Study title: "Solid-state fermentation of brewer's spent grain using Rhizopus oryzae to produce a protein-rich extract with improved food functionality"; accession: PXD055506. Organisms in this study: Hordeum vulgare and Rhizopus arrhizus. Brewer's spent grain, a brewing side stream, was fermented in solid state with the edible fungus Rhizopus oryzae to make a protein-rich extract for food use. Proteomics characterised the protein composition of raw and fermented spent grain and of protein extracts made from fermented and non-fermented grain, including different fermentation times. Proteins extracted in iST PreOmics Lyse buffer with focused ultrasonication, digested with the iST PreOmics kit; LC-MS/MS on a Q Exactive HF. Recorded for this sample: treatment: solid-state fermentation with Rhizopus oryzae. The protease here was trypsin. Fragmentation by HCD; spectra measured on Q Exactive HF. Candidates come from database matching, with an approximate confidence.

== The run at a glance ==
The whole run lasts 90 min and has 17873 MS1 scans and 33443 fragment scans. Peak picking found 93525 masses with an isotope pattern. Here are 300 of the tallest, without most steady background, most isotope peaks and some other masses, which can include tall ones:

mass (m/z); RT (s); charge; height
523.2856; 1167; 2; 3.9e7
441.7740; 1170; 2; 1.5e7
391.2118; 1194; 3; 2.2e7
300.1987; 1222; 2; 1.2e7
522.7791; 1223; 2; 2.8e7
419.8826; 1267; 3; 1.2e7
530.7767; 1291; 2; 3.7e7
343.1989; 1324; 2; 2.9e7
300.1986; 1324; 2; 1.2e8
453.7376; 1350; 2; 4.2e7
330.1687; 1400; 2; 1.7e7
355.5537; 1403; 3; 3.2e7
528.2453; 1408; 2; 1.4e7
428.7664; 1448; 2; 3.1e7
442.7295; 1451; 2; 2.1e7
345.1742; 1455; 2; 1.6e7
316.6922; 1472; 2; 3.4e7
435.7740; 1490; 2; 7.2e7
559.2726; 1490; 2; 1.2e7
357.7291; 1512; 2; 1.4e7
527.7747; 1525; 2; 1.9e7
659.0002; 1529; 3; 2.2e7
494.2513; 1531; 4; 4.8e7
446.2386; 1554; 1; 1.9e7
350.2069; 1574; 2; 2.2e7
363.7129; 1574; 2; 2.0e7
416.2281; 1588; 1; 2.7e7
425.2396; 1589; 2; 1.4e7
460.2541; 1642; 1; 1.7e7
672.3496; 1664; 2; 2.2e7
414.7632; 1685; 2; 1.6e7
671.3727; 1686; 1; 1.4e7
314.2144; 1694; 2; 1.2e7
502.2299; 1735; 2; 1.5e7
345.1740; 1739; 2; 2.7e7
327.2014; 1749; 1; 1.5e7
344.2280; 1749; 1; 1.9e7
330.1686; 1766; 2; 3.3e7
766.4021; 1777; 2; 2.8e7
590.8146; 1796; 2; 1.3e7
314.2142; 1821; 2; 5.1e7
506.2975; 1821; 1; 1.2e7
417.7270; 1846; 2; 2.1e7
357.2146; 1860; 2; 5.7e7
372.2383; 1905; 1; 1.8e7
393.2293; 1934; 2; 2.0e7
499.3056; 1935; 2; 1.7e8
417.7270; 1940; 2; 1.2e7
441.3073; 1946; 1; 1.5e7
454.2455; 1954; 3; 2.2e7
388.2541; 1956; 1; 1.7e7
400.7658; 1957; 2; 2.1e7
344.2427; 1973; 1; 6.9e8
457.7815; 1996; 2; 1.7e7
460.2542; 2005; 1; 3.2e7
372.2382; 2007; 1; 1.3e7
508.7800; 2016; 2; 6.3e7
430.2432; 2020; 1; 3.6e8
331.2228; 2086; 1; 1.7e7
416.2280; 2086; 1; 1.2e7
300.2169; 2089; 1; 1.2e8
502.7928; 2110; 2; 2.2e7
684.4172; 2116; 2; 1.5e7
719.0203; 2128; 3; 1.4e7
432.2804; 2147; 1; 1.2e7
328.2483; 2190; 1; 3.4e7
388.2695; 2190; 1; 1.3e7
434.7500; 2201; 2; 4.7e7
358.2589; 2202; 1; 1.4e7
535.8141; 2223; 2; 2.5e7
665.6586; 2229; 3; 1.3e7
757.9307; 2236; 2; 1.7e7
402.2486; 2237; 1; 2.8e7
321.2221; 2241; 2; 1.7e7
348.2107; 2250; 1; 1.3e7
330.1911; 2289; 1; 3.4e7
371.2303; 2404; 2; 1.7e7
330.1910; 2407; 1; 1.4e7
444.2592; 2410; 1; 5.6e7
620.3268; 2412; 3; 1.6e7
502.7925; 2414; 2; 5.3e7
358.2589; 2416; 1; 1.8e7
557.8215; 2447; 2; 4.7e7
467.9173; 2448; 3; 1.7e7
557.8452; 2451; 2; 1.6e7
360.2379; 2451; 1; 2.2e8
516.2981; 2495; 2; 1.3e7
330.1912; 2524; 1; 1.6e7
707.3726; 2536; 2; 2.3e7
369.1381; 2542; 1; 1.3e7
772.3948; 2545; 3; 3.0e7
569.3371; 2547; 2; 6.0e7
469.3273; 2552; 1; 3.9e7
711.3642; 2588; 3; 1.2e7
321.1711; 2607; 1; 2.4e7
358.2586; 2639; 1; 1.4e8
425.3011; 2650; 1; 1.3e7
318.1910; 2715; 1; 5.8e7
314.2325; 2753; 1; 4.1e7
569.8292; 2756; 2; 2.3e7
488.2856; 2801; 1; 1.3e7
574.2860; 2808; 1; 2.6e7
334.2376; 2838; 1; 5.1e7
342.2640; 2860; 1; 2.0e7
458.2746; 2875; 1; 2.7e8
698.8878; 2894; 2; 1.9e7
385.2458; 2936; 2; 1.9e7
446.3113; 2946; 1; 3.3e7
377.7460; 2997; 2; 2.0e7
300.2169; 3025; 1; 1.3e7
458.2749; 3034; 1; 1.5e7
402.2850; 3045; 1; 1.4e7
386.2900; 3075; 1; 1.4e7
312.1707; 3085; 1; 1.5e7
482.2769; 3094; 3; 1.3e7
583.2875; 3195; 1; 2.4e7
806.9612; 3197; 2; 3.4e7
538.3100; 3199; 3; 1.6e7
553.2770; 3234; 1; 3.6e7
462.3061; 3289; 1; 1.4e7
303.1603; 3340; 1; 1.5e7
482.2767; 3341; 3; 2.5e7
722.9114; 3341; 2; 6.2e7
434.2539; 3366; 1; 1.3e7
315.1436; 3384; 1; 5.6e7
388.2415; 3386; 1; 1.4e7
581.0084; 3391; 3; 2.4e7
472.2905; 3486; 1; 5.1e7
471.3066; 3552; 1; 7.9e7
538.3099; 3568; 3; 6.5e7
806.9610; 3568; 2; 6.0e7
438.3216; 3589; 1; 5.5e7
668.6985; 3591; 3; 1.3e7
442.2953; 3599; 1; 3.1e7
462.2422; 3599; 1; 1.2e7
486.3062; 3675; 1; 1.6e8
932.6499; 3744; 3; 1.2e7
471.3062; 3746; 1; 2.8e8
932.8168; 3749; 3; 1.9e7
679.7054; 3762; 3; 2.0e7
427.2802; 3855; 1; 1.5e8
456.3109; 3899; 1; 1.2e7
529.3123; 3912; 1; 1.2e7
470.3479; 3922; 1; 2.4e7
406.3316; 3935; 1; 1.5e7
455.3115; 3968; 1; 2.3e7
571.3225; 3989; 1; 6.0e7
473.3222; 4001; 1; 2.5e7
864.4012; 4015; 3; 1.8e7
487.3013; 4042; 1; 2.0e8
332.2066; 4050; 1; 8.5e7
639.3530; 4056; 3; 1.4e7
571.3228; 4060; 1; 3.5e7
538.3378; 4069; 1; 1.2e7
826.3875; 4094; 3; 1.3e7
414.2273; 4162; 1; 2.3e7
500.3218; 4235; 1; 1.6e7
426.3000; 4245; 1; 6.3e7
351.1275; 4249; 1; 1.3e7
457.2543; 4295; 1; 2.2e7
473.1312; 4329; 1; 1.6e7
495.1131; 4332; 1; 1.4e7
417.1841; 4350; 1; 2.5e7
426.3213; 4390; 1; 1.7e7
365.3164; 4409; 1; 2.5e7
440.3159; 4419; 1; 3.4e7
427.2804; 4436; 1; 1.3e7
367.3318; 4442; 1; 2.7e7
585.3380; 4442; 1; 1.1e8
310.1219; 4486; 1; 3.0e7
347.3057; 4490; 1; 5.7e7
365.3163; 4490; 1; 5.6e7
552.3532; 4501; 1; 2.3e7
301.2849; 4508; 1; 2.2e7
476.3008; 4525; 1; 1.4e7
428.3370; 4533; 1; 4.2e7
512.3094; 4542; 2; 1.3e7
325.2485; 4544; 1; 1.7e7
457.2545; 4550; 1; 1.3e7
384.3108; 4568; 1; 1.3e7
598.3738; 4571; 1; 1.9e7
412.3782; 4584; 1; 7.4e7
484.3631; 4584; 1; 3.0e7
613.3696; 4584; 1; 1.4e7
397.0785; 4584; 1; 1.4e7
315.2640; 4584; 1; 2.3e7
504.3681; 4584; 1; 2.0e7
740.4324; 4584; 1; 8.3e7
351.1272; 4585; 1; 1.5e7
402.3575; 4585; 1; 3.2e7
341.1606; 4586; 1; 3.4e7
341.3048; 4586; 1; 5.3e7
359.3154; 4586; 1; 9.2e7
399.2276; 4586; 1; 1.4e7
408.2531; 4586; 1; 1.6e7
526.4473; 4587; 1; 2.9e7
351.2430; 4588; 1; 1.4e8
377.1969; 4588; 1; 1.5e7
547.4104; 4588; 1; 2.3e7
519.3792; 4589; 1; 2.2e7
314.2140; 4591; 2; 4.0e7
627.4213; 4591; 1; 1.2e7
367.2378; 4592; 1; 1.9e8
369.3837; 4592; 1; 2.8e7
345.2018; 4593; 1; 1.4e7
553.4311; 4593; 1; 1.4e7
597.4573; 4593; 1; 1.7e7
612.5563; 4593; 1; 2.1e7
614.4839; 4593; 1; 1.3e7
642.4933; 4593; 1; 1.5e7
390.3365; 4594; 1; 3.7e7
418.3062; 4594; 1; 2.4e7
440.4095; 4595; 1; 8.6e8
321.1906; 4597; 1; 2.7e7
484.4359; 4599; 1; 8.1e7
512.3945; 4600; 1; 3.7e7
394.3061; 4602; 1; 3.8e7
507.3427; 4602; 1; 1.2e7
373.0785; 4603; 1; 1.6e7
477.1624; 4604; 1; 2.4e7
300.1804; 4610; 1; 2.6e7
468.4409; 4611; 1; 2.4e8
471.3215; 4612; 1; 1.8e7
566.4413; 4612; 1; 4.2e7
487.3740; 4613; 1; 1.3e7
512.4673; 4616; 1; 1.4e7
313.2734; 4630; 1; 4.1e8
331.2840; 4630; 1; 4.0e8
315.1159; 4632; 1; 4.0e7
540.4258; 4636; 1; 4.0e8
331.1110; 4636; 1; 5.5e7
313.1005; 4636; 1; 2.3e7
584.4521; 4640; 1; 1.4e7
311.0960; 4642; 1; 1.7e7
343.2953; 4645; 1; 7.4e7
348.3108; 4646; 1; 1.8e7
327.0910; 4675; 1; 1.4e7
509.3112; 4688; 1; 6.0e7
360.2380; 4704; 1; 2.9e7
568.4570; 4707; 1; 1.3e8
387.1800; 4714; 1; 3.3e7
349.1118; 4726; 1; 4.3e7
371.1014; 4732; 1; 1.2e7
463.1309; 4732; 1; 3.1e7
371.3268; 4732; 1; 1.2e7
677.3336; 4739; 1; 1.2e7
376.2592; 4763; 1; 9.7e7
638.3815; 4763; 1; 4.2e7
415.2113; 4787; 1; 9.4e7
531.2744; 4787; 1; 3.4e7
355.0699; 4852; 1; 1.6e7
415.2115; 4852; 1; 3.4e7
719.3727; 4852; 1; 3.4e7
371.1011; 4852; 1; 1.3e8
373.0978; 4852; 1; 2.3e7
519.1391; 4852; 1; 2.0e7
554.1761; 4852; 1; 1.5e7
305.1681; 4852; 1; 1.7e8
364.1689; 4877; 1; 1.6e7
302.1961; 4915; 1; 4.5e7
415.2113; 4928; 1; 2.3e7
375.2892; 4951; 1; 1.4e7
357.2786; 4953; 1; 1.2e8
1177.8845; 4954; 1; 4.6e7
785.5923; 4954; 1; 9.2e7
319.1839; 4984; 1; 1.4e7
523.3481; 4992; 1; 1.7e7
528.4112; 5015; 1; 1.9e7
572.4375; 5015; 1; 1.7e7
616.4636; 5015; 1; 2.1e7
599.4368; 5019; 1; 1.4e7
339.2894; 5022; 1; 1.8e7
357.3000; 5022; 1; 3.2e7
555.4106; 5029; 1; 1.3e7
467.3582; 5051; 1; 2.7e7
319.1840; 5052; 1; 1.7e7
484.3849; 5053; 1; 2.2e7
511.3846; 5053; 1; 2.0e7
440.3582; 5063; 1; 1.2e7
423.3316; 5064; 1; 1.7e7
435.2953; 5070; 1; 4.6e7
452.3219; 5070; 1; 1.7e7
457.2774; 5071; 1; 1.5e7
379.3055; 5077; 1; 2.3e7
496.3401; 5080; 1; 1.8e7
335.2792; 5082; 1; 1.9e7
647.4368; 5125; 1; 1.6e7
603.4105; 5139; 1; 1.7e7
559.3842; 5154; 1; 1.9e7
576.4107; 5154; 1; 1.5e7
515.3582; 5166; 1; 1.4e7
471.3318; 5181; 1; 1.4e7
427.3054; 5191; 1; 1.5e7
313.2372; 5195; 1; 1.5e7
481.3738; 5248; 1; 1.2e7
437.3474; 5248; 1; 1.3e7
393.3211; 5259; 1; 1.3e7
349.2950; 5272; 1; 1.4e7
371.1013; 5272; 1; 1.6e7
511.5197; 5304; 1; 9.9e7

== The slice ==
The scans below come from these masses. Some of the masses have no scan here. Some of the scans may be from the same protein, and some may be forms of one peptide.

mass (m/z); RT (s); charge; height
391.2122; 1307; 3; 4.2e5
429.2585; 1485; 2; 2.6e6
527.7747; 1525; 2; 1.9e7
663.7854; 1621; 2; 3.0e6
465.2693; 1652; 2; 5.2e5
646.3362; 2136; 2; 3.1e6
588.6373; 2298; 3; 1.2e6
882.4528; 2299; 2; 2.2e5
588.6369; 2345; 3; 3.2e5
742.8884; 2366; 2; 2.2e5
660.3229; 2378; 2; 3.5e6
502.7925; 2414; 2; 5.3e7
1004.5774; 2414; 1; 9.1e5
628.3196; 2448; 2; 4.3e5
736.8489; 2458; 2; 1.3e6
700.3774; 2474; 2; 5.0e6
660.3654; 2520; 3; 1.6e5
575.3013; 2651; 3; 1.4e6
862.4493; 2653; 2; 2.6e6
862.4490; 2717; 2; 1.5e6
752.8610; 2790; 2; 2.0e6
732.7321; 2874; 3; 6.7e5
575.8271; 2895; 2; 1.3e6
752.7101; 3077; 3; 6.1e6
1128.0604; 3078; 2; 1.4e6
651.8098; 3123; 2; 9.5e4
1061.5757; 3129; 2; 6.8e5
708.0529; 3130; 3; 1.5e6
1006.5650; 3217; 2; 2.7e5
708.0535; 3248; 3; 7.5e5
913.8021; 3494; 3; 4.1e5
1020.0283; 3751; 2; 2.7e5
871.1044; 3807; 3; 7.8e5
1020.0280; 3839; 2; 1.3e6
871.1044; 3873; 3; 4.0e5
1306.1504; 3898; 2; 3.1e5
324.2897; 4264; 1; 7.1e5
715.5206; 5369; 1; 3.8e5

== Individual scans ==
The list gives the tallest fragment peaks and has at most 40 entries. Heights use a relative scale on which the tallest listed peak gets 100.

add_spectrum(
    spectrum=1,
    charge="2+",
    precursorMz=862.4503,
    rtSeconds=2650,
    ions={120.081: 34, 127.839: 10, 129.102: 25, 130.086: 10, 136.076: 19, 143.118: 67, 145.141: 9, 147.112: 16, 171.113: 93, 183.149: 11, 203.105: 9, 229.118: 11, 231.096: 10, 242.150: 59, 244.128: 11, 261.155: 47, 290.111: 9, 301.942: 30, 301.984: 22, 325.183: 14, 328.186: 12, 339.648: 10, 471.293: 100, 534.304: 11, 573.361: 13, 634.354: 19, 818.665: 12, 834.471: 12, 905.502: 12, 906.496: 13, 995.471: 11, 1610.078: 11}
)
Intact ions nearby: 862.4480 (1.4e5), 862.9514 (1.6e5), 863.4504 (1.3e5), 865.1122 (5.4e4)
Top candidate: AVAVEDSFASLYPINK (99%)
Source protein: Glucoamylase 1 (P07683, Rhizopus oryzae)
Annotation: 120.081 -> immonium F, 129.102 -> y1-18, 130.086 -> y1-17, 136.076 -> immonium Y, 143.118 -> a2, 147.112 -> y1, 171.113 -> b2, 229.118 -> internal-VE, 242.150 -> b3, 244.128 -> y2-17, 261.155 -> y2, 471.293 -> y4, 634.354 -> y5, 834.471 -> y7, 905.502 -> y8

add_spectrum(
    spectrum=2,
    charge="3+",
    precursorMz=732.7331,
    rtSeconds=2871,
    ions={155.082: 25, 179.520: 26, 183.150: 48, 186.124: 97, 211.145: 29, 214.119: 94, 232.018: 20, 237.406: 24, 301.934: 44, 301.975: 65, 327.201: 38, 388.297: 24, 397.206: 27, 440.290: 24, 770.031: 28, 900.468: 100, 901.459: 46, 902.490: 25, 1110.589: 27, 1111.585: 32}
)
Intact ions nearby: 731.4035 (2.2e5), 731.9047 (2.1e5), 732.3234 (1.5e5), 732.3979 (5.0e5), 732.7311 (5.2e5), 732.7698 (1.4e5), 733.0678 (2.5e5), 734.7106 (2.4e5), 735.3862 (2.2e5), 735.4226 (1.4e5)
Top candidate: NVIIATGSEVTPIPGIEIDEK as its M+1 isotope (90%)
Source protein: Dihydrolipoyl dehydrogenase (G6F51_000375, A0A9P7CHU2, Rhizopus oryzae)
Annotation: 155.082 -> internal-PG, 183.150 -> internal-PI-28, 186.124 -> a2, 211.145 -> internal-PI, 214.119 -> b2, 327.201 -> b3, 397.206 -> internal-PGIE, 440.290 -> b4, 900.468 -> y8, 1110.589 -> y10, 1111.585 -> y10+i

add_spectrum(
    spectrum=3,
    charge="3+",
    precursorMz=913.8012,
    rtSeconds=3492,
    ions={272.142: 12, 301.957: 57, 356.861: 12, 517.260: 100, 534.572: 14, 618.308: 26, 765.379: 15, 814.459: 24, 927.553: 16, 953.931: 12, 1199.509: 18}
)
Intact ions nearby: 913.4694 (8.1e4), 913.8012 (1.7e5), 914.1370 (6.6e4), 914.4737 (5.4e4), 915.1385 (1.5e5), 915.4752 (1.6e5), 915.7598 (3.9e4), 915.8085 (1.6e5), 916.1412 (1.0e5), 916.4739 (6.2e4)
Top candidate: KGLDVSTLLAANLGSVDDGFFTPGSEK as its M+1 isotope (60%)
Source protein: Glucoamylase 1 (P07683, Rhizopus oryzae), if the peptide is right
Annotation: 517.260 -> y5, 618.308 -> y6, 765.379 -> y7, 814.459 -> b8, 927.553 -> b9, 1199.509 -> y11

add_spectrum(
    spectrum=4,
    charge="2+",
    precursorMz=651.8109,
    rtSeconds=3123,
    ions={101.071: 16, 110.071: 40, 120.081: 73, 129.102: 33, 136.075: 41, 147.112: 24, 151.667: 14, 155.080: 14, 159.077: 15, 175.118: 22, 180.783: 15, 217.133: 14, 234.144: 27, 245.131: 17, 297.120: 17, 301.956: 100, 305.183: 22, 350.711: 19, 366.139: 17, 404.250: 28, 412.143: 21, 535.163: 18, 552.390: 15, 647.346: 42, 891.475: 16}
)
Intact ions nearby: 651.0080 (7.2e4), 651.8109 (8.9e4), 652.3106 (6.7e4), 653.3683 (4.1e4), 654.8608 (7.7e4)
Top candidate: (pyro)-QANDPFGWVASK (99%)
Source protein: Caleosin (LOC123430522, A0A8I6XFH1, Hordeum vulgare)
Annotation: 101.071 -> immonium Q, 120.081 -> immonium F, 129.102 -> y1-18, 147.112 -> y1, 155.080 -> a2, 159.077 -> internal-AS, 234.144 -> y2, 297.120 -> b3, 305.183 -> y3, 404.250 -> y4, 412.143 -> b4, 647.346 -> y6, 891.475 -> y8

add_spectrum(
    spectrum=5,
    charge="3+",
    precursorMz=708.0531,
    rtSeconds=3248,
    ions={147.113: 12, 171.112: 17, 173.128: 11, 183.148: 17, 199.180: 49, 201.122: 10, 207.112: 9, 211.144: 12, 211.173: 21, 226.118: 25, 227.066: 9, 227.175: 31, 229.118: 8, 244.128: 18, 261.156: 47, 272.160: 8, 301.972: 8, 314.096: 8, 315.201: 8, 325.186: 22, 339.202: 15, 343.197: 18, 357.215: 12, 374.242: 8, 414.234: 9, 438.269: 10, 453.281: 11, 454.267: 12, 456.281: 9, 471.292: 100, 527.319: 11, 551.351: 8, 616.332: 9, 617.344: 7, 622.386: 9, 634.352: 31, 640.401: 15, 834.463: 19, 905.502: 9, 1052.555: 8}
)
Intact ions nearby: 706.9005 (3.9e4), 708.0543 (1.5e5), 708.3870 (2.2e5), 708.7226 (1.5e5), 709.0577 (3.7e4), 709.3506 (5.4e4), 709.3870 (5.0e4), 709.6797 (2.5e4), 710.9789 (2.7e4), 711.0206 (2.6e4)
Compared with scan 1, this peptide measures about 398.25 Da heavier. Recurring here: scan 1's y1, y2, y4, y5, y7 and y8. Moved by the same mass: that scan's b3 to 640.401 (b7 here).
Top candidate: ILATAVAVEDSFASLYPINK (90%)
Source protein: Glucoamylase 1 (P07683, Rhizopus oryzae)
Annotation: 147.113 -> y1, 171.112 -> internal-AV, 173.128 -> internal-SL-28, 183.148 -> internal-PI-28, 199.180 -> a2, 201.122 -> internal-SL, 211.144 -> internal-PI, 227.175 -> b2, 229.118 -> internal-VE, 244.128 -> y2-17, 261.156 -> y2, 272.160 -> internal-TAV, 325.186 -> internal-PIN, 343.197 -> internal-ATAV, 357.215 -> y3-17, 374.242 -> y3, 453.281 -> y4-18, 454.267 -> y4-17, 471.292 -> y4, 551.351 -> b6-18, 622.386 -> b7-18, 634.352 -> y5, 640.401 -> b7, 834.463 -> y7, 905.502 -> y8, 1052.555 -> b11-18

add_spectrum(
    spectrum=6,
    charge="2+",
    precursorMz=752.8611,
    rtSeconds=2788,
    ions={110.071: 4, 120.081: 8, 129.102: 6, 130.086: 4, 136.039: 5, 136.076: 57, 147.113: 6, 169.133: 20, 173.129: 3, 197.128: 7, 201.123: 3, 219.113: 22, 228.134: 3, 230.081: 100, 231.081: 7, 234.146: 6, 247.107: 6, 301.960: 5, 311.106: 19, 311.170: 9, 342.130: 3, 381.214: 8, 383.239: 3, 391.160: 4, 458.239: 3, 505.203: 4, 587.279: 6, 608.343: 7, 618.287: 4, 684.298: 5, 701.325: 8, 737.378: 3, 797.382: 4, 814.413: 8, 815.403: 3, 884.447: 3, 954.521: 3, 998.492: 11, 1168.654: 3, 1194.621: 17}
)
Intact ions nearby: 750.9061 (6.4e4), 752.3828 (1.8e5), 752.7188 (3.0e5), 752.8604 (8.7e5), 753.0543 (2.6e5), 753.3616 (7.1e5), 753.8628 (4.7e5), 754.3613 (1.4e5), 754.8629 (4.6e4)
Top candidate: YM(ox)PVNFENIFSK (99%)
Source protein: Caleosin (LOC123430522, A0A8I6XFH1, Hordeum vulgare)
Annotation: 120.081 -> immonium F, 129.102 -> y1-18, 130.086 -> y1-17, 136.076 -> immonium Y, 147.113 -> y1, 234.146 -> y2, 247.107 -> b2-64, 311.106 -> b2, 311.170 -> internal-PVN, 381.214 -> y3, 391.160 -> internal-NFE, 458.239 -> internal-PVNF, 505.203 -> internal-NFEN, 587.279 -> internal-PVNFE, 608.343 -> y5, 701.325 -> internal-PVNFEN, 737.378 -> y6, 884.447 -> y7, 998.492 -> y8, 1194.621 -> y10

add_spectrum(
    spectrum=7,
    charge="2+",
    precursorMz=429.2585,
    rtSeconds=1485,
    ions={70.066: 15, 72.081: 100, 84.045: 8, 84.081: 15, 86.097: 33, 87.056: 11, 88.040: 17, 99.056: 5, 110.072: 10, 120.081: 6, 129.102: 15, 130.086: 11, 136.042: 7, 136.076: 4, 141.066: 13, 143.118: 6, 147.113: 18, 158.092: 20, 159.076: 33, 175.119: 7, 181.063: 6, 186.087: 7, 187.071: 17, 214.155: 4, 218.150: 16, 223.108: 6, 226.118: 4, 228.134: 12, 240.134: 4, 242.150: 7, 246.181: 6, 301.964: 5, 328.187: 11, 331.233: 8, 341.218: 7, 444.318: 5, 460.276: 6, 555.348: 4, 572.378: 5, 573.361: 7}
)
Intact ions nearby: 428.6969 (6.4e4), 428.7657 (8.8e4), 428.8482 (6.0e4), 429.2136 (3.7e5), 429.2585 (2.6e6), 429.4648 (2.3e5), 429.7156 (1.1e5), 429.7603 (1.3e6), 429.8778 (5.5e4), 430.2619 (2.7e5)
Top candidate: DAVQIIAK (99%)
Source protein: phosphoglucomutase (alpha-D-glucose-1,6-bisphosphate-dependent) (LOC123447463, A0A8I6XLS1, Hordeum vulgare)
Annotation: 72.081 -> immonium V, 84.045 -> immonium Q-17, 84.081 -> immonium K-17, 86.097 -> immonium L/I, 88.040 -> a1, 129.102 -> y1-18, 130.086 -> y1-17, 147.113 -> y1, 159.076 -> a2, 187.071 -> b2, 214.155 -> internal-QI-28, 218.150 -> y2, 228.134 -> internal-VQ, 242.150 -> internal-QI, 331.233 -> y3, 341.218 -> internal-VQI, 444.318 -> y4, 555.348 -> y5-17, 572.378 -> y5

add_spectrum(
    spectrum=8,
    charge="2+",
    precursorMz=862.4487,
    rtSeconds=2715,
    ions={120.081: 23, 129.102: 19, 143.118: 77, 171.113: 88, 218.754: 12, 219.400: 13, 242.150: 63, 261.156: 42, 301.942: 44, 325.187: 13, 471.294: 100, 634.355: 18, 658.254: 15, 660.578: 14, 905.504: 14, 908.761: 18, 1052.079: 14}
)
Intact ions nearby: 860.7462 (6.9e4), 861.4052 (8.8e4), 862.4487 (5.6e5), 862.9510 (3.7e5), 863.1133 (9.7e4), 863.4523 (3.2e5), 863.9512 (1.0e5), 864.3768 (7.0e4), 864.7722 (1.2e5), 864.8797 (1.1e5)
The same precursor as scan 1. Shared peaks include scan 1's b2, b3, y2, y4, y5 and y8.
Top candidate: AVAVEDSFASLYPINK (90%)
Source protein: Glucoamylase 1 (P07683, Rhizopus oryzae)
Annotation: 120.081 -> immonium F, 129.102 -> y1-18, 143.118 -> a2, 171.113 -> b2, 242.150 -> b3, 261.156 -> y2, 325.187 -> internal-PIN, 471.294 -> y4, 634.355 -> y5, 905.504 -> y8

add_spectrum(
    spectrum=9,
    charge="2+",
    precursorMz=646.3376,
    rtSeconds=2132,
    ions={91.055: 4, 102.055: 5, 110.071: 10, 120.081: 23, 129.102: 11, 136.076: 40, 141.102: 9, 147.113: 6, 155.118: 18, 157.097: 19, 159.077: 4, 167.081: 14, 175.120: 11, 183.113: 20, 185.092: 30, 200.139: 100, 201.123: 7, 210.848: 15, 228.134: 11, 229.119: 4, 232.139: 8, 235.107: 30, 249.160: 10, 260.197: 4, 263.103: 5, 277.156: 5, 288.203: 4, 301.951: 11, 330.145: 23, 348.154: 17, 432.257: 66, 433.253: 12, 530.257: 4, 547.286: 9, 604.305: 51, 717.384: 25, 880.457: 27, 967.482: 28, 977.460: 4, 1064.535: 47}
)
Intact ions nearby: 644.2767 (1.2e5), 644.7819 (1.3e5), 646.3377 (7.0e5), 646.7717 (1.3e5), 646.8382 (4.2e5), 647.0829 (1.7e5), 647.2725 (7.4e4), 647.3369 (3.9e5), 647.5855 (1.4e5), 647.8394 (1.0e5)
Top candidate: NLPSYLGN(deam)SIGR (98%)
Source protein: Glucoamylase 1 (P07683, Rhizopus oryzae)
Annotation: 136.076 -> immonium Y, 157.097 -> internal-PS-28, 167.081 -> internal-PS-18, 175.120 -> y1, 183.113 -> internal-SI-18, 185.092 -> internal-PS, 200.139 -> a2, 201.123 -> internal-SI, 228.134 -> b2, 232.139 -> y2, 249.160 -> internal-YL-28, 277.156 -> internal-YL, 330.145 -> internal-PSY-18, 348.154 -> internal-PSY, 432.257 -> y4, 530.257 -> y5-17, 547.286 -> y5, 604.305 -> y6, 717.384 -> y7, 880.457 -> y8, 967.482 -> y9, 1064.535 -> y10

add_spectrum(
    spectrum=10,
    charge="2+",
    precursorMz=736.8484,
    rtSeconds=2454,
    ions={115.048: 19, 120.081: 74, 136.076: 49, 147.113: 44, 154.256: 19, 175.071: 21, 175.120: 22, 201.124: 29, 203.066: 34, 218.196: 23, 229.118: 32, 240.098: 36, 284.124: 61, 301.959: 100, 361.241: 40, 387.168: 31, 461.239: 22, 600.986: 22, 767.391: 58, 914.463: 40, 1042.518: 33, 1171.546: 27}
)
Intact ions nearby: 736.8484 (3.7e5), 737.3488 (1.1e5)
Top candidate: DSVEQFYQDTLK (99%)
Source protein: fumarate reductase (NADH) (G6F51_007748, A0A9P7C9L2, Rhizopus oryzae)
Annotation: 120.081 -> immonium F, 136.076 -> immonium Y, 147.113 -> y1, 175.071 -> a2, 201.124 -> internal-VE-28, 203.066 -> b2, 229.118 -> internal-VE, 284.124 -> b3-18, 361.241 -> y3, 767.391 -> y6, 914.463 -> y7, 1042.518 -> y8

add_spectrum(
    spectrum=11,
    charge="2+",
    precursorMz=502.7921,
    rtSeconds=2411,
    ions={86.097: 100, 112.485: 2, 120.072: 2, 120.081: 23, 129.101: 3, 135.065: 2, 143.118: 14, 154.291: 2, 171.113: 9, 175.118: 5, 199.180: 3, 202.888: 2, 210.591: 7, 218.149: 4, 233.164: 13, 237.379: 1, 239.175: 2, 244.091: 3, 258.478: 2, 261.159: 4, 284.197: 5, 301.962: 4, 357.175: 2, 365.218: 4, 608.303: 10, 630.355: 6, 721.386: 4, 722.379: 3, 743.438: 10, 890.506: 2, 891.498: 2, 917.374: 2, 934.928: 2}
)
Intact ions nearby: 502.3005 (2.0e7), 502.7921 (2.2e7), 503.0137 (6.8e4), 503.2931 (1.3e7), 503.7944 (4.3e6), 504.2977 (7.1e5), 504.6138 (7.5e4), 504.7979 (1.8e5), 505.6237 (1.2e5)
Top candidate: GLLLGADFAK (98%)
Source protein: Glucoamylase 1 (P07683, Rhizopus oryzae)
Annotation: 86.097 -> immonium L/I, 120.081 -> immonium F, 129.101 -> y1-18, 143.118 -> a2, 171.113 -> b2, 218.149 -> y2, 244.091 -> internal-GAD, 284.197 -> b3, 357.175 -> internal-LGAD, 365.218 -> y3, 608.303 -> y6, 721.386 -> y7

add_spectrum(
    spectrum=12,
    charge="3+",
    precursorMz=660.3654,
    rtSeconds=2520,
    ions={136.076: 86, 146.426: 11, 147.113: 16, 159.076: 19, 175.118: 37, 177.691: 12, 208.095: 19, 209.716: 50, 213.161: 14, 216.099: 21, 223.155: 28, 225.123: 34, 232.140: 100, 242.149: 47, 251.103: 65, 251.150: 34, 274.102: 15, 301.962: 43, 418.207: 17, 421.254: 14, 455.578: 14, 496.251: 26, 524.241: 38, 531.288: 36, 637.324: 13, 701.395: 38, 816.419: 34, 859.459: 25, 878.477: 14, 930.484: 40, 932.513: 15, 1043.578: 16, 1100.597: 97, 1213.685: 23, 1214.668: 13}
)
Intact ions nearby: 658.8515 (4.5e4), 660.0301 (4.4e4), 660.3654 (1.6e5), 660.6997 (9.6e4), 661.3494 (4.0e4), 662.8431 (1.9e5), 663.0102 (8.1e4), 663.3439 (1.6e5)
Top candidate: IQSADLHIGIASAGLLADGR as its M+1 isotope (99%)
Source protein: Proteasome subunit alpha type (G6F51_010100, A0A9P6Y2B6, Rhizopus oryzae)
Annotation: 159.076 -> internal-SA, 175.118 -> y1, 216.099 -> internal-QS, 223.155 -> internal-LH-28, 225.123 -> b2-17, 232.140 -> y2, 242.149 -> b2, 251.150 -> internal-LH, 274.102 -> internal-SAD, 418.207 -> y4, 421.254 -> internal-LHIG, 531.288 -> y5, 701.395 -> y7, 859.459 -> y9, 878.477 -> b8, 930.484 -> y10, 1043.578 -> y11, 1100.597 -> y12, 1213.685 -> y13

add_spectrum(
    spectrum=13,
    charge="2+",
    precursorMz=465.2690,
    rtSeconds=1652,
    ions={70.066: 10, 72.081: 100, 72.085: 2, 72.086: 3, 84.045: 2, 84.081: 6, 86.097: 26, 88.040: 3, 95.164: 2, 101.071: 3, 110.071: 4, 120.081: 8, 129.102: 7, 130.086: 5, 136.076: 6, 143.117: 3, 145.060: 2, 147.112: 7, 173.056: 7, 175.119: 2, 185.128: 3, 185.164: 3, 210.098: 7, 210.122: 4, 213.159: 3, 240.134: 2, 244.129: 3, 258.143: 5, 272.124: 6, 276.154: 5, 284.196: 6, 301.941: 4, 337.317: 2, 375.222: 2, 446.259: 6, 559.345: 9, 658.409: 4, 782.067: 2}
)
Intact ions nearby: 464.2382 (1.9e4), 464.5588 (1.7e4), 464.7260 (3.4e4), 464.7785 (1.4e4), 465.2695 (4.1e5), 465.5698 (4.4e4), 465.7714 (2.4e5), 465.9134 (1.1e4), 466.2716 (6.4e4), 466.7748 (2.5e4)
Top candidate: DGVVLAVEK (99%)
Source protein: Proteasome subunit alpha type (G6F51_010100, A0A9P6Y2B6, Rhizopus oryzae)
Annotation: 72.081 -> immonium V, 84.045 -> immonium E-18, 84.081 -> immonium K-17, 86.097 -> immonium L/I, 88.040 -> a1, 129.102 -> y1-18, 130.086 -> y1-17, 145.060 -> a2, 147.112 -> y1, 173.056 -> b2, 185.128 -> internal-LA, 185.164 -> internal-VL-28, 213.159 -> internal-VL, 244.129 -> a3, 258.143 -> y2-18, 272.124 -> b3, 276.154 -> y2, 284.196 -> internal-VLA, 375.222 -> y3, 446.259 -> y4, 559.345 -> y5, 658.409 -> y6

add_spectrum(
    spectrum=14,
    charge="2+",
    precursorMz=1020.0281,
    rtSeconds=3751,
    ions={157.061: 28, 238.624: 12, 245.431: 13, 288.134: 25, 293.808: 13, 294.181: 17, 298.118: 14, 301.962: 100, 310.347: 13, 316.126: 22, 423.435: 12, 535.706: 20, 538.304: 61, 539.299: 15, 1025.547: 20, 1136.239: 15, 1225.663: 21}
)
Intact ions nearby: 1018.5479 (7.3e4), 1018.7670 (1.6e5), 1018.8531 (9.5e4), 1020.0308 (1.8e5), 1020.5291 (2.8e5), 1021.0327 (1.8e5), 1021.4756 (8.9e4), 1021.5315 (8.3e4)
Top candidate: EWIGN(deam)GGVTVSSISLPFFK (85%)
Source protein: Glucoamylase 1 (P07683, Rhizopus oryzae)
Annotation: 288.134 -> a2, 294.181 -> y2, 298.118 -> b2-18, 316.126 -> b2, 538.304 -> y4, 1025.547 -> y9, 1225.663 -> y11

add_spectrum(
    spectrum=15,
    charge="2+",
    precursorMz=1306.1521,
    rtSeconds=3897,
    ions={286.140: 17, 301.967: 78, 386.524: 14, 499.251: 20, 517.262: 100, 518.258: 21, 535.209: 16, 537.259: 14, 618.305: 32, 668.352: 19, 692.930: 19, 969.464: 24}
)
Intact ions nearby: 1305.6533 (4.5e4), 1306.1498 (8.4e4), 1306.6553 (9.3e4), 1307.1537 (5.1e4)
Top candidate: GLDVSTLLAANLGSVDDGFFTPGSEK as its M+1 isotope (60%)
Source protein: Glucoamylase 1 (P07683, Rhizopus oryzae), if the peptide is right
Annotation: 286.140 -> b3, 499.251 -> y5-18, 517.262 -> y5, 618.305 -> y6, 668.352 -> b7-18, 969.464 -> y9

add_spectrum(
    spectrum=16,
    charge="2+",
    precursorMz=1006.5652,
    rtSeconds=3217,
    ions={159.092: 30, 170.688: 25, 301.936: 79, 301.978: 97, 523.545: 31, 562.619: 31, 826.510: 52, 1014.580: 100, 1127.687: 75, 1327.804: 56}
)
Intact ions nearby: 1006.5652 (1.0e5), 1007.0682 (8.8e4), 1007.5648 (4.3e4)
Top candidate: VWVGQDSLLSTPAVSAIIR (60%)
Source protein: phosphoglucomutase (alpha-D-glucose-1,6-bisphosphate-dependent) (LOC123447463, A0A8I6XLS1, Hordeum vulgare), if the peptide is right
Annotation: 159.092 -> immonium W, 826.510 -> y8, 1014.580 -> y10, 1127.687 -> y11, 1327.804 -> y13

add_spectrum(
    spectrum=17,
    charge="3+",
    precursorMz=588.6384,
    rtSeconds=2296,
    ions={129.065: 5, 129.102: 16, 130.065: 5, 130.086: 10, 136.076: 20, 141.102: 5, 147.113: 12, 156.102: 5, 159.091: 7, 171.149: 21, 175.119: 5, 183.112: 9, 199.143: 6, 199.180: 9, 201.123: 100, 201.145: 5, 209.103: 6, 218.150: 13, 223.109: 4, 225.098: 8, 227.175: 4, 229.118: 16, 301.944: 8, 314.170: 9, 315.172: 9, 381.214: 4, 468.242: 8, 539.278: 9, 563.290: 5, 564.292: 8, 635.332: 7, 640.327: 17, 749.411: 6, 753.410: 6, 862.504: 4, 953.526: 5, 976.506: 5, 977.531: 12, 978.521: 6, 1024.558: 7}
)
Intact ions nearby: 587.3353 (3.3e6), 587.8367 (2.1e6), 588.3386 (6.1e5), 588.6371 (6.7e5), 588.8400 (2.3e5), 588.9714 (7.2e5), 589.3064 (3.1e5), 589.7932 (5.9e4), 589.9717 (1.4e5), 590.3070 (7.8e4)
Top candidate: DLTWSHASLITASYAK (99%)
Source protein: Glucoamylase 1 (P07683, Rhizopus oryzae)
Annotation: 129.102 -> y1-18, 130.086 -> y1-17, 136.076 -> immonium Y, 147.113 -> y1, 159.091 -> immonium W, 199.180 -> internal-LI-28, 201.123 -> a2, 209.103 -> internal-HA, 218.150 -> y2, 225.098 -> internal-SH, 227.175 -> internal-LI, 229.118 -> b2, 381.214 -> y3, 468.242 -> y4, 539.278 -> y5, 640.327 -> y6, 753.410 -> y7, 953.526 -> y9, 1024.558 -> y10

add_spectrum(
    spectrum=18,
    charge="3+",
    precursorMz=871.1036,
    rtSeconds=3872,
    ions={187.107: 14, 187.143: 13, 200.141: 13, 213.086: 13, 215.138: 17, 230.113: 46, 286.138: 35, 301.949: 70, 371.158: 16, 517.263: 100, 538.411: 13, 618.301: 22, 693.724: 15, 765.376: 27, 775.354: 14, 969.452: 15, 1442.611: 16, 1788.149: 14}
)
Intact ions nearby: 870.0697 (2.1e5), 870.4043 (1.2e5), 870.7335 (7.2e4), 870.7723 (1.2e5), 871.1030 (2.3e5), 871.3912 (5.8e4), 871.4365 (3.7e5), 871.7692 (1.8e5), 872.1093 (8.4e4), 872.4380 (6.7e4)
Top candidate: GLDVSTLLAANLGSVDDGFFTPGSEK as its M+1 isotope (60%)
Source protein: Glucoamylase 1 (P07683, Rhizopus oryzae), if the peptide is right
Annotation: 187.107 -> internal-VS, 187.143 -> internal-TL-28, 215.138 -> internal-TL, 286.138 -> b3, 517.263 -> y5, 618.301 -> y6, 765.376 -> y7, 969.452 -> y9, 1442.611 -> y14

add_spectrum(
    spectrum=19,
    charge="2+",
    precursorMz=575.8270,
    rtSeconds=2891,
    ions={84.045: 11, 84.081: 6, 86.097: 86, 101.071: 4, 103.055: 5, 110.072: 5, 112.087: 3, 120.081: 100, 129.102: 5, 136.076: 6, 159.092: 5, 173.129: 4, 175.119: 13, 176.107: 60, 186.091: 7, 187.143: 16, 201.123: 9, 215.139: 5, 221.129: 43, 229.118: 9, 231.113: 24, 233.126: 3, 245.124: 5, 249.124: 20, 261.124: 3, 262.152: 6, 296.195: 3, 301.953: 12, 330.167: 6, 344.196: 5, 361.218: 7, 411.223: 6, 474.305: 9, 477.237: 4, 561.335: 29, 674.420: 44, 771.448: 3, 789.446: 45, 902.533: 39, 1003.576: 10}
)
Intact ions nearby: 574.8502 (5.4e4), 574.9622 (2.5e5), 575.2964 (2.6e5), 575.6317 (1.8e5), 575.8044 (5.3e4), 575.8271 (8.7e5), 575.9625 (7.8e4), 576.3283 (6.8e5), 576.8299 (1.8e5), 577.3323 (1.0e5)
Top candidate: FTLDLSLVSR (99%)
Source protein: fumarate reductase (NADH) (G6F51_007748, A0A9P7C9L2, Rhizopus oryzae)
Annotation: 86.097 -> immonium L/I, 112.087 -> immonium R-17, 120.081 -> immonium F, 173.129 -> internal-LS-28, 175.119 -> y1, 187.143 -> internal-TL-28, 201.123 -> internal-LS, 215.139 -> internal-TL, 221.129 -> a2, 229.118 -> internal-LD, 231.113 -> b2-18, 245.124 -> y2-17, 249.124 -> b2, 262.152 -> y2, 330.167 -> internal-TLD, 344.196 -> b3-18, 361.218 -> y3, 474.305 -> y4, 477.237 -> b4, 561.335 -> y5, 674.420 -> y6, 789.446 -> y7, 902.533 -> y8, 1003.576 -> y9

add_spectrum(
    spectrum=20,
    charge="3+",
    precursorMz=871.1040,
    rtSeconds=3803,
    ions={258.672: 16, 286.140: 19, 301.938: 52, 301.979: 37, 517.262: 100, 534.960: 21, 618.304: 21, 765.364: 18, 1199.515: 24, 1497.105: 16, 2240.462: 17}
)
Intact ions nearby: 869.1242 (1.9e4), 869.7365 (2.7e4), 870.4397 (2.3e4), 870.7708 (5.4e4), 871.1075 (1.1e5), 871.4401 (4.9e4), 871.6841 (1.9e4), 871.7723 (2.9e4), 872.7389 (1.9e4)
Top candidate: GLDVSTLLAANLGSVDDGFFTPGSEK as its M+1 isotope (60%)
Source protein: Glucoamylase 1 (P07683, Rhizopus oryzae), if the peptide is right
Annotation: 286.140 -> b3, 517.262 -> y5, 618.304 -> y6, 765.364 -> y7, 1199.515 -> y11

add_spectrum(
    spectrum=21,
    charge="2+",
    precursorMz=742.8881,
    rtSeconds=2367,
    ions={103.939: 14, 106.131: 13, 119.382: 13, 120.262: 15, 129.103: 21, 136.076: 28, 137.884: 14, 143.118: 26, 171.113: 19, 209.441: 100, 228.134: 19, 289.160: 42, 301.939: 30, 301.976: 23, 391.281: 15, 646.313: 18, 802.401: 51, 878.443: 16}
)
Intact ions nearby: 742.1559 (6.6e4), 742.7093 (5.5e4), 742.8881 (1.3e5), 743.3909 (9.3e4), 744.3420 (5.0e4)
Top candidate: GLGLENVGVEIDNR (90%)
Source protein: Dihydrolipoyl dehydrogenase (G6F51_000375, A0A9P7CHU2, Rhizopus oryzae)
Annotation: 143.118 -> a2, 171.113 -> b2, 228.134 -> b3, 289.160 -> y2, 646.313 -> y5, 802.401 -> y7

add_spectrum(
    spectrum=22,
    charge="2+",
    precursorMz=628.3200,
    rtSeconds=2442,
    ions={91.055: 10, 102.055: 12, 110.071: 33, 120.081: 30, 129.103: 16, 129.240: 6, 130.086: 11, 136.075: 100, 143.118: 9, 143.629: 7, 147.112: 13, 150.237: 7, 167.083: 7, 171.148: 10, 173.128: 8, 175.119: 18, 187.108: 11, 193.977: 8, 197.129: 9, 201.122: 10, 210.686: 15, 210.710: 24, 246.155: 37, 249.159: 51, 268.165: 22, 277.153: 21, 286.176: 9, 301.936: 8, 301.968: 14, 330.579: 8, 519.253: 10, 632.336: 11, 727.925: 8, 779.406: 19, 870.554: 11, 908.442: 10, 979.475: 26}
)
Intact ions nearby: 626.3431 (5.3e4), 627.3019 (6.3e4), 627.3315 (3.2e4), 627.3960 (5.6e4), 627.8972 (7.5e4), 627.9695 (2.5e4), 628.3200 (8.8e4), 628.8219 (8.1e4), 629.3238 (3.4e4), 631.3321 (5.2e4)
Top candidate: YLAEFLTGDAR (99%)
Source protein: 14-3-3 domain-containing protein (G6F51_003187, A0A9P7CEM4, Rhizopus oryzae)
Annotation: 102.055 -> immonium E, 120.081 -> immonium F, 136.075 -> immonium Y, 175.119 -> y1, 246.155 -> y2, 249.159 -> a2, 277.153 -> b2, 519.253 -> y5, 632.336 -> y6, 779.406 -> y7, 908.442 -> y8, 979.475 -> y9

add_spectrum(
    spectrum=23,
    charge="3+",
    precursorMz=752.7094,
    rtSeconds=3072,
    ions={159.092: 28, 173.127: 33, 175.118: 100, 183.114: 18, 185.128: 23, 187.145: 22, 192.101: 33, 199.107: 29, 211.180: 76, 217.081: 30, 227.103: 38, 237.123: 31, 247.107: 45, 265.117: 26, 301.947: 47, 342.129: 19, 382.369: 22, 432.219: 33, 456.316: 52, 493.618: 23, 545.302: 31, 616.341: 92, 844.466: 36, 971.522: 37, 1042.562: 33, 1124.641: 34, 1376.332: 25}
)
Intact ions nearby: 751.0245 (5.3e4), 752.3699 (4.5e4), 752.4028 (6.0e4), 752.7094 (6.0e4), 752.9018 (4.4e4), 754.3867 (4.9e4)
Top candidate: YTVGTSDFNNLAQNIALAADR as its M+2 isotope (85%)
Source protein: Glucoamylase 1 (P07683, Rhizopus oryzae)
Annotation: 175.118 -> y1, 185.128 -> internal-LA, 237.123 -> a2, 247.107 -> b2-18, 265.117 -> b2, 432.219 -> y4, 545.302 -> y5, 616.341 -> y6, 971.522 -> y9, 1042.562 -> y10

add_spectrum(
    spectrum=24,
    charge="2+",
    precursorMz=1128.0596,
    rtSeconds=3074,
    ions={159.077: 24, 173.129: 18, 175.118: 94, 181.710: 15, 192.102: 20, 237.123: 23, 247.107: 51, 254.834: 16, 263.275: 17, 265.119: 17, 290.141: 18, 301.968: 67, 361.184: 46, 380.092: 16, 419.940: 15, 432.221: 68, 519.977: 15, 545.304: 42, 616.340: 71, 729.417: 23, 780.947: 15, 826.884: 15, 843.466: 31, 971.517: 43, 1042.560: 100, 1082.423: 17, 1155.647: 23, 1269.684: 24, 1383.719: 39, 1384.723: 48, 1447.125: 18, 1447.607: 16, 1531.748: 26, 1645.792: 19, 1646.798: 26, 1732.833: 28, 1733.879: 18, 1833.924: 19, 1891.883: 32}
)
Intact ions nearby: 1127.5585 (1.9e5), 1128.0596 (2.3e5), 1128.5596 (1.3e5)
Top candidate: YTVGTSDFNNLAQNIALAADR as its M+1 isotope (95%)
Source protein: Glucoamylase 1 (P07683, Rhizopus oryzae)
Annotation: 159.077 -> internal-GT, 175.118 -> y1, 237.123 -> a2, 247.107 -> b2-18, 265.119 -> b2, 290.141 -> y2, 361.184 -> y3, 432.221 -> y4, 545.304 -> y5, 616.340 -> y6, 729.417 -> y7, 843.466 -> y8, 971.517 -> y9, 1042.560 -> y10, 1082.423 -> b10-17, 1155.647 -> y11, 1269.684 -> y12, 1383.719 -> y13, 1384.723 -> y13+i, 1732.833 -> y16, 1833.924 -> y17

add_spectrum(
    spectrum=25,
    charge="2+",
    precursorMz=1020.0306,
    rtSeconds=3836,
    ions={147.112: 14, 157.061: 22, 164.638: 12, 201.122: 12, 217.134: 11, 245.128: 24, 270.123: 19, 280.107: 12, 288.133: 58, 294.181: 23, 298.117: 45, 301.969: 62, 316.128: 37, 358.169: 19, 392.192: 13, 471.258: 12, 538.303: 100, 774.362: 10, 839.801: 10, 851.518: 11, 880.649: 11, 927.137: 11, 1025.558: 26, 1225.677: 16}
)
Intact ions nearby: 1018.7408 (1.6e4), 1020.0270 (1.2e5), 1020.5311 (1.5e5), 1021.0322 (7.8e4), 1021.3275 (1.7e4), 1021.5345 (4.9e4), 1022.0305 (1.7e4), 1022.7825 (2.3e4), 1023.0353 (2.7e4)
Same precursor as scan 14. Recurring here: scan 14's b2, y2, y4, y9 and y11.
Top candidate: EWIGN(deam)GGVTVSSISLPFFK (85%)
Source protein: Glucoamylase 1 (P07683, Rhizopus oryzae)
Annotation: 147.112 -> y1, 201.122 -> internal-VT, 217.134 -> internal-PF-28, 245.128 -> internal-PF, 288.133 -> a2, 294.181 -> y2, 298.117 -> b2-18, 316.128 -> b2, 538.303 -> y4, 1025.558 -> y9, 1225.677 -> y11

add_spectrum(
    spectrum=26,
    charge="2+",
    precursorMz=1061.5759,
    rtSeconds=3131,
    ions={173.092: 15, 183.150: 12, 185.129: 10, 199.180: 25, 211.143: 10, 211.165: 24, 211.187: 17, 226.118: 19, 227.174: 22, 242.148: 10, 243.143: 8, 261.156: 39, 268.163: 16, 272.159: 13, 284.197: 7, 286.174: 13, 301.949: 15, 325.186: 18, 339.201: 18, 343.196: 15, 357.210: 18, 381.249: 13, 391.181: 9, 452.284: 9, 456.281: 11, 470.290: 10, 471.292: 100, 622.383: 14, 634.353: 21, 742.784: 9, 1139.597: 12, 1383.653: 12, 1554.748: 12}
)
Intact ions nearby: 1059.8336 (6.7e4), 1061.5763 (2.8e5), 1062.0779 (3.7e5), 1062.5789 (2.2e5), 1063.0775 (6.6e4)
The same neutral mass as scan 5, in a different charge state, but 2 min earlier. The peaks in common include that scan's b2, y2, y4 and y5.
Top candidate: ILATAVAVEDSFASLYPINK (90%)
Source protein: Glucoamylase 1 (P07683, Rhizopus oryzae)
Annotation: 173.092 -> internal-AT, 183.150 -> internal-PI-28, 185.129 -> internal-LA, 199.180 -> a2, 211.143 -> internal-PI, 227.174 -> b2, 242.148 -> internal-AVA, 243.143 -> y2-18, 261.156 -> y2, 268.163 -> internal-LAT-18, 272.159 -> internal-TAV, 286.174 -> internal-LAT, 325.186 -> internal-PIN, 343.196 -> internal-ATAV, 357.210 -> y3-17, 381.249 -> b4-18, 452.284 -> b5-18, 470.290 -> b5, 471.292 -> y4, 622.383 -> b7-18, 634.353 -> y5, 1139.597 -> y10, 1383.653 -> y12

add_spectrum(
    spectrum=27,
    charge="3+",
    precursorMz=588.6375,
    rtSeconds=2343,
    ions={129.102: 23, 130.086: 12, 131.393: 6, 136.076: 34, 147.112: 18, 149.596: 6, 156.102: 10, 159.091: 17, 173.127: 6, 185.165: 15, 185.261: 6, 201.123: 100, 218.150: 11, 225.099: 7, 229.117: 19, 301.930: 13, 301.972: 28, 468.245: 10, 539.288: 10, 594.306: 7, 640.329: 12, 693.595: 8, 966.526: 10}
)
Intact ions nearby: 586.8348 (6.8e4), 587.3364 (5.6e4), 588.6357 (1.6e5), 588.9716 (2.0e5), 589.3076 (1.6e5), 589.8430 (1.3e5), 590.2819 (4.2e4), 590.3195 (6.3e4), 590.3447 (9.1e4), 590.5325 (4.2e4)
Same precursor as scan 17. Recurring here: that scan's b2, y1, y2, y4, y5 and y6.
Top candidate: DLTWSHASLITASYAK (90%)
Source protein: Glucoamylase 1 (P07683, Rhizopus oryzae)
Annotation: 129.102 -> y1-18, 130.086 -> y1-17, 136.076 -> immonium Y, 147.112 -> y1, 159.091 -> immonium W, 201.123 -> a2, 218.150 -> y2, 225.099 -> internal-SH, 229.117 -> b2, 468.245 -> y4, 539.288 -> y5, 640.329 -> y6

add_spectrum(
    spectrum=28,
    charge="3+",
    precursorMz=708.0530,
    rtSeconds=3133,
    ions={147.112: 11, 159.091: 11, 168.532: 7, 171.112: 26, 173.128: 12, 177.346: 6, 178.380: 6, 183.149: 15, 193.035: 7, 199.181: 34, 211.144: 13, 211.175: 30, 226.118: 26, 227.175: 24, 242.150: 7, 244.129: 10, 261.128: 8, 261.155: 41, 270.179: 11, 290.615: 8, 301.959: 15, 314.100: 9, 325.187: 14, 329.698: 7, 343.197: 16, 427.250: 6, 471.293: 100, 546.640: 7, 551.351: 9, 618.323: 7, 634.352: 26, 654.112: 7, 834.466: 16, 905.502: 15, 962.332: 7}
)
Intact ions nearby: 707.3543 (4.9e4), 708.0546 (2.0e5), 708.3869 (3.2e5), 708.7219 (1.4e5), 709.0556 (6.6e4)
Same neutral mass as scan 26, at another charge and at about the same time. Shared peaks include that scan's b2, y2, y4 and y5.
Top candidate: ILATAVAVEDSFASLYPINK (90%)
Source protein: Glucoamylase 1 (P07683, Rhizopus oryzae)
Annotation: 147.112 -> y1, 171.112 -> internal-AV, 183.149 -> internal-PI-28, 199.181 -> a2, 211.144 -> internal-PI, 227.175 -> b2, 242.150 -> internal-AVA, 244.129 -> y2-17, 261.155 -> y2, 270.179 -> internal-VAV, 325.187 -> internal-PIN, 343.197 -> internal-ATAV, 471.293 -> y4, 551.351 -> b6-18, 634.352 -> y5, 834.466 -> y7, 905.502 -> y8

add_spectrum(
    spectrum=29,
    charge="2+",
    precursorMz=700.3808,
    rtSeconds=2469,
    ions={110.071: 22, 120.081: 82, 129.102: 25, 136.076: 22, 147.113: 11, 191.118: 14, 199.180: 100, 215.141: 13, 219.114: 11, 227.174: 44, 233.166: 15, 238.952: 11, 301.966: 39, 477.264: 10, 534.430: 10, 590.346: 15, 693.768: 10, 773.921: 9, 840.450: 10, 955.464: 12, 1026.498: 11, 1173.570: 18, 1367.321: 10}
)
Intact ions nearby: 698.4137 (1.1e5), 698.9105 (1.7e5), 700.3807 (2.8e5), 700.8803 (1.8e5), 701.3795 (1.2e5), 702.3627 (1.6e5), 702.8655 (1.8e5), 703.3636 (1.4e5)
Top candidate: ILFADSYLTQTK (99%)
Source protein: Glucoamylase 1 (P07683, Rhizopus oryzae)
Annotation: 120.081 -> immonium F, 129.102 -> y1-18, 136.076 -> immonium Y, 147.113 -> y1, 191.118 -> internal-FA-28, 199.180 -> a2, 219.114 -> internal-FA, 227.174 -> b2, 477.264 -> y4, 590.346 -> y5, 840.450 -> y7, 955.464 -> y8, 1026.498 -> y9, 1173.570 -> y10

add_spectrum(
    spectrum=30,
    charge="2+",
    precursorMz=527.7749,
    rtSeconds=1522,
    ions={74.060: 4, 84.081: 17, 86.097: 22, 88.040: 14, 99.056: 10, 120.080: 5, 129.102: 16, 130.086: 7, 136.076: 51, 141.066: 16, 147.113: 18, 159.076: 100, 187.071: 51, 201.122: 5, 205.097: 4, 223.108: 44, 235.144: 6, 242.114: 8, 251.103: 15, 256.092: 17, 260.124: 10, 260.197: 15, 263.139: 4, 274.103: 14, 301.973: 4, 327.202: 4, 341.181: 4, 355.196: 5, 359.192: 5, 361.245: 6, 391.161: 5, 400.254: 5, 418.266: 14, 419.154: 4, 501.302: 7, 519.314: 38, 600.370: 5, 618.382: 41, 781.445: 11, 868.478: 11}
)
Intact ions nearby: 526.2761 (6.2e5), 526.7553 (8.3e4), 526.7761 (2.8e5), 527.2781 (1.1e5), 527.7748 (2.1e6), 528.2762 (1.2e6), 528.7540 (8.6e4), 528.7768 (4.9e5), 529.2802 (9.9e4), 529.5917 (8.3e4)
Top candidate: DASYVTGTLK (99%)
Source protein: Glucoamylase 1 (P07683, Rhizopus oryzae)
Annotation: 74.060 -> immonium T, 84.081 -> immonium K-17, 86.097 -> immonium L/I, 88.040 -> a1, 129.102 -> y1-18, 130.086 -> y1-17, 136.076 -> immonium Y, 147.113 -> y1, 159.076 -> a2, 187.071 -> b2, 201.122 -> internal-VT, 223.108 -> internal-SY-28, 235.144 -> internal-YV-28, 242.114 -> internal-TGT-18, 251.103 -> internal-SY, 256.092 -> b3-18, 260.124 -> internal-TGT, 260.197 -> y2, 263.139 -> internal-YV, 274.103 -> b3, 359.192 -> internal-VTGT, 361.245 -> y3, 400.254 -> y4-18, 418.266 -> y4, 419.154 -> b4-18, 501.302 -> y5-18, 519.314 -> y5, 600.370 -> y6-18, 618.382 -> y6, 781.445 -> y7, 868.478 -> y8

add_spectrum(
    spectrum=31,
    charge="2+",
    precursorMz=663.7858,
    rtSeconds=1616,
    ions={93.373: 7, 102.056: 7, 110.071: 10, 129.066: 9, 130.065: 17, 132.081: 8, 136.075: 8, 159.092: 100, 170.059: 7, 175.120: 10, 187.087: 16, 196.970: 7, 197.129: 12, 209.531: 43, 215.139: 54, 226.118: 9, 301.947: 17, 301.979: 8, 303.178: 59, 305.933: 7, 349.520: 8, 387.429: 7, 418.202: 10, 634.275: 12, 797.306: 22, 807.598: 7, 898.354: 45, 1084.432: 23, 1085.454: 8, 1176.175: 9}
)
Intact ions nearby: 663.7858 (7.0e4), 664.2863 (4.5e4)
Top candidate: EIWTM(diox)TDDQR (90%)
Source protein: Caleosin (LOC123430522, A0A8I6XFH1, Hordeum vulgare)
Annotation: 102.056 -> a1, 159.092 -> immonium W, 175.120 -> y1, 215.139 -> a2, 303.178 -> y2, 418.202 -> y3, 634.275 -> y5, 797.306 -> y6, 898.354 -> y7, 1084.432 -> y8

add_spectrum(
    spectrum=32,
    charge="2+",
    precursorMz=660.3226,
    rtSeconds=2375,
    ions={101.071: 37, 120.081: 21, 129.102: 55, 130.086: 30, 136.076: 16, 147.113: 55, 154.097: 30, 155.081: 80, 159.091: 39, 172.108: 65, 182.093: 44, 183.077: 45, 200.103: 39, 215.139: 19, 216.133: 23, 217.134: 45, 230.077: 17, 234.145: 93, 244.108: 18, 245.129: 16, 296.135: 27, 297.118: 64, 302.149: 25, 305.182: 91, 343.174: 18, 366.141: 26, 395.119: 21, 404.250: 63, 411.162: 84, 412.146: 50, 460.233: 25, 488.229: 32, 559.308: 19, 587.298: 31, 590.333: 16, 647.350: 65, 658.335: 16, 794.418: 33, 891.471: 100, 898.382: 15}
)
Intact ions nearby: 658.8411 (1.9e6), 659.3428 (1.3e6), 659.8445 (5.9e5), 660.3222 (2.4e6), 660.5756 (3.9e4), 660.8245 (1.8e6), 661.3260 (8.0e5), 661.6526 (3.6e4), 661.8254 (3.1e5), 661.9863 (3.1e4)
Relative to scan 4, this peptide measures about 17.02 Da heavier. Shared peaks include scan 4's y1, y2, y3, y4, y6 and y8.
Top candidate: QANDPFGWVASK (99%)
Source protein: Caleosin (LOC123430522, A0A8I6XFH1, Hordeum vulgare)
Annotation: 101.071 -> a1, 120.081 -> immonium F, 129.102 -> y1-18, 130.086 -> y1-17, 147.113 -> y1, 159.091 -> immonium W, 172.108 -> a2, 182.093 -> b2-18, 183.077 -> b2-17, 200.103 -> b2, 216.133 -> y2-18, 217.134 -> internal-PF-28, 230.077 -> internal-ND, 234.145 -> y2, 244.108 -> internal-GW, 245.129 -> internal-PF, 296.135 -> b3-18, 297.118 -> b3-17, 302.149 -> internal-PFG, 305.182 -> y3, 343.174 -> internal-GWV, 404.250 -> y4, 411.162 -> b4-18, 412.146 -> b4-17, 488.229 -> internal-PFGW, 587.298 -> internal-PFGWV, 590.333 -> y5, 647.350 -> y6, 658.335 -> internal-PFGWVA, 794.418 -> y7, 891.471 -> y8, 898.382 -> b8-18

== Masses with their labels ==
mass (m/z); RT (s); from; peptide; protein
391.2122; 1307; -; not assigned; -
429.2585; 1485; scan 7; DAVQIIAK; phosphoglucomutase (alpha-D-glucose-1,6-bisphosphate-dependent) (A0A8I6XLS1)
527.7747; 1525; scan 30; DASYVTGTLK; Glucoamylase 1 (P07683)
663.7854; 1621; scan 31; EIWTM(diox)TDDQR; Caleosin (A0A8I6XFH1)
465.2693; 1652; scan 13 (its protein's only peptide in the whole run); DGVVLAVEK; Proteasome subunit alpha type (A0A9P6Y2B6) (rests on one peptide)
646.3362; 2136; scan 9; NLPSYLGN(deam)SIGR; Glucoamylase 1 (P07683)
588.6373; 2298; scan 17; DLTWSHASLITASYAK; Glucoamylase 1 (P07683)
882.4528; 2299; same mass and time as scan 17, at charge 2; DLTWSHASLITASYAK; Glucoamylase 1 (P07683)
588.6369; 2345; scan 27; DLTWSHASLITASYAK; Glucoamylase 1 (P07683)
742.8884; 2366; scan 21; GLGLENVGVEIDNR; Dihydrolipoyl dehydrogenase (A0A9P7CHU2)
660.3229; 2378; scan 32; QANDPFGWVASK; Caleosin (A0A8I6XFH1)
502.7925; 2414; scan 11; GLLLGADFAK; Glucoamylase 1 (P07683)
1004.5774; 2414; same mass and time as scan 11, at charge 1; GLLLGADFAK; Glucoamylase 1 (P07683)
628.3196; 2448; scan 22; YLAEFLTGDAR; 14-3-3 domain-containing protein (A0A9P7CEM4)
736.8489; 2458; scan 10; DSVEQFYQDTLK; fumarate reductase (NADH) (A0A9P7C9L2)
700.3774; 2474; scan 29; ILFADSYLTQTK; Glucoamylase 1 (P07683)
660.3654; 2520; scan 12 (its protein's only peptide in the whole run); IQSADLHIGIASAGLLADGR as its M+1 isotope; Proteasome subunit alpha type (A0A9P6Y2B6) (rests on one peptide)
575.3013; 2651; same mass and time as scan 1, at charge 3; AVAVEDSFASLYPINK; Glucoamylase 1 (P07683)
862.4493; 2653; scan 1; AVAVEDSFASLYPINK; Glucoamylase 1 (P07683)
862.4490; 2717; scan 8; AVAVEDSFASLYPINK; Glucoamylase 1 (P07683)
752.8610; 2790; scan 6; YM(ox)PVNFENIFSK; Caleosin (A0A8I6XFH1)
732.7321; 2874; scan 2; NVIIATGSEVTPIPGIEIDEK as its M+1 isotope; Dihydrolipoyl dehydrogenase (A0A9P7CHU2)
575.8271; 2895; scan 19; FTLDLSLVSR; fumarate reductase (NADH) (A0A9P7C9L2)
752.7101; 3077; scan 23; YTVGTSDFNNLAQNIALAADR as its M+2 isotope; Glucoamylase 1 (P07683)
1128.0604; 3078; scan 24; YTVGTSDFNNLAQNIALAADR as its M+1 isotope; Glucoamylase 1 (P07683)
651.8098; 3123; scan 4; (pyro)-QANDPFGWVASK; Caleosin (A0A8I6XFH1)
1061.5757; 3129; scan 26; ILATAVAVEDSFASLYPINK; Glucoamylase 1 (P07683)
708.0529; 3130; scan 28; ILATAVAVEDSFASLYPINK; Glucoamylase 1 (P07683)
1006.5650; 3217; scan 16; VWVGQDSLLSTPAVSAIIR (uncertain); phosphoglucomutase (alpha-D-glucose-1,6-bisphosphate-dependent) (A0A8I6XLS1), if the peptide is right
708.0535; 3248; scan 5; ILATAVAVEDSFASLYPINK; Glucoamylase 1 (P07683)
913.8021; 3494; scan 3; KGLDVSTLLAANLGSVDDGFFTPGSEK as its M+1 isotope (uncertain); Glucoamylase 1 (P07683), if the peptide is right
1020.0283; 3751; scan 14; EWIGN(deam)GGVTVSSISLPFFK; Glucoamylase 1 (P07683)
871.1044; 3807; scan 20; GLDVSTLLAANLGSVDDGFFTPGSEK as its M+1 isotope (uncertain); Glucoamylase 1 (P07683), if the peptide is right
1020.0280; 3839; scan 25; EWIGN(deam)GGVTVSSISLPFFK; Glucoamylase 1 (P07683)
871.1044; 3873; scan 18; GLDVSTLLAANLGSVDDGFFTPGSEK as its M+1 isotope (uncertain); Glucoamylase 1 (P07683), if the peptide is right
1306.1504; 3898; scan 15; GLDVSTLLAANLGSVDDGFFTPGSEK as its M+1 isotope (uncertain); Glucoamylase 1 (P07683), if the peptide is right
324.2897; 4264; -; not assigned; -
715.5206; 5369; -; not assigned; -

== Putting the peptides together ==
- Scans 1, 5, 8, 9, 11, 14, 17, 23, 24, 25, 26, 27, 28, 29 and 30: 9 peptides of Glucoamylase 1 (P07683, Rhizopus oryzae). These scans cover residues 295-316, 355-364, 437-468, 502-520, 532-552 and 583-598 of its 604 residues. Scans 3, 15, 18 and 20 may belong here too.
- Scans 2 and 21: 2 peptides of Dihydrolipoyl dehydrogenase (G6F51_000375, A0A9P7CHU2, Rhizopus oryzae). These scans cover residues 177-197 and 318-331 of its 506 residues.
- Scans 4, 6, 31 and 32: 3 peptides of Caleosin (LOC123430522, A0A8I6XFH1, Hordeum vulgare). These scans cover residues 155-166 and 179-200 of its 246 residues.
- Scans 10 and 19: 2 peptides of fumarate reductase (NADH) (G6F51_007748, A0A9P7C9L2, Rhizopus oryzae). These scans cover residues 66-77 and 106-115 of its 629 residues.
- Scans 12 and 13: 2 peptides of Proteasome subunit alpha type (G6F51_010100, A0A9P6Y2B6, Rhizopus oryzae). These scans cover residues 44-52 and 67-86 of its 251 residues.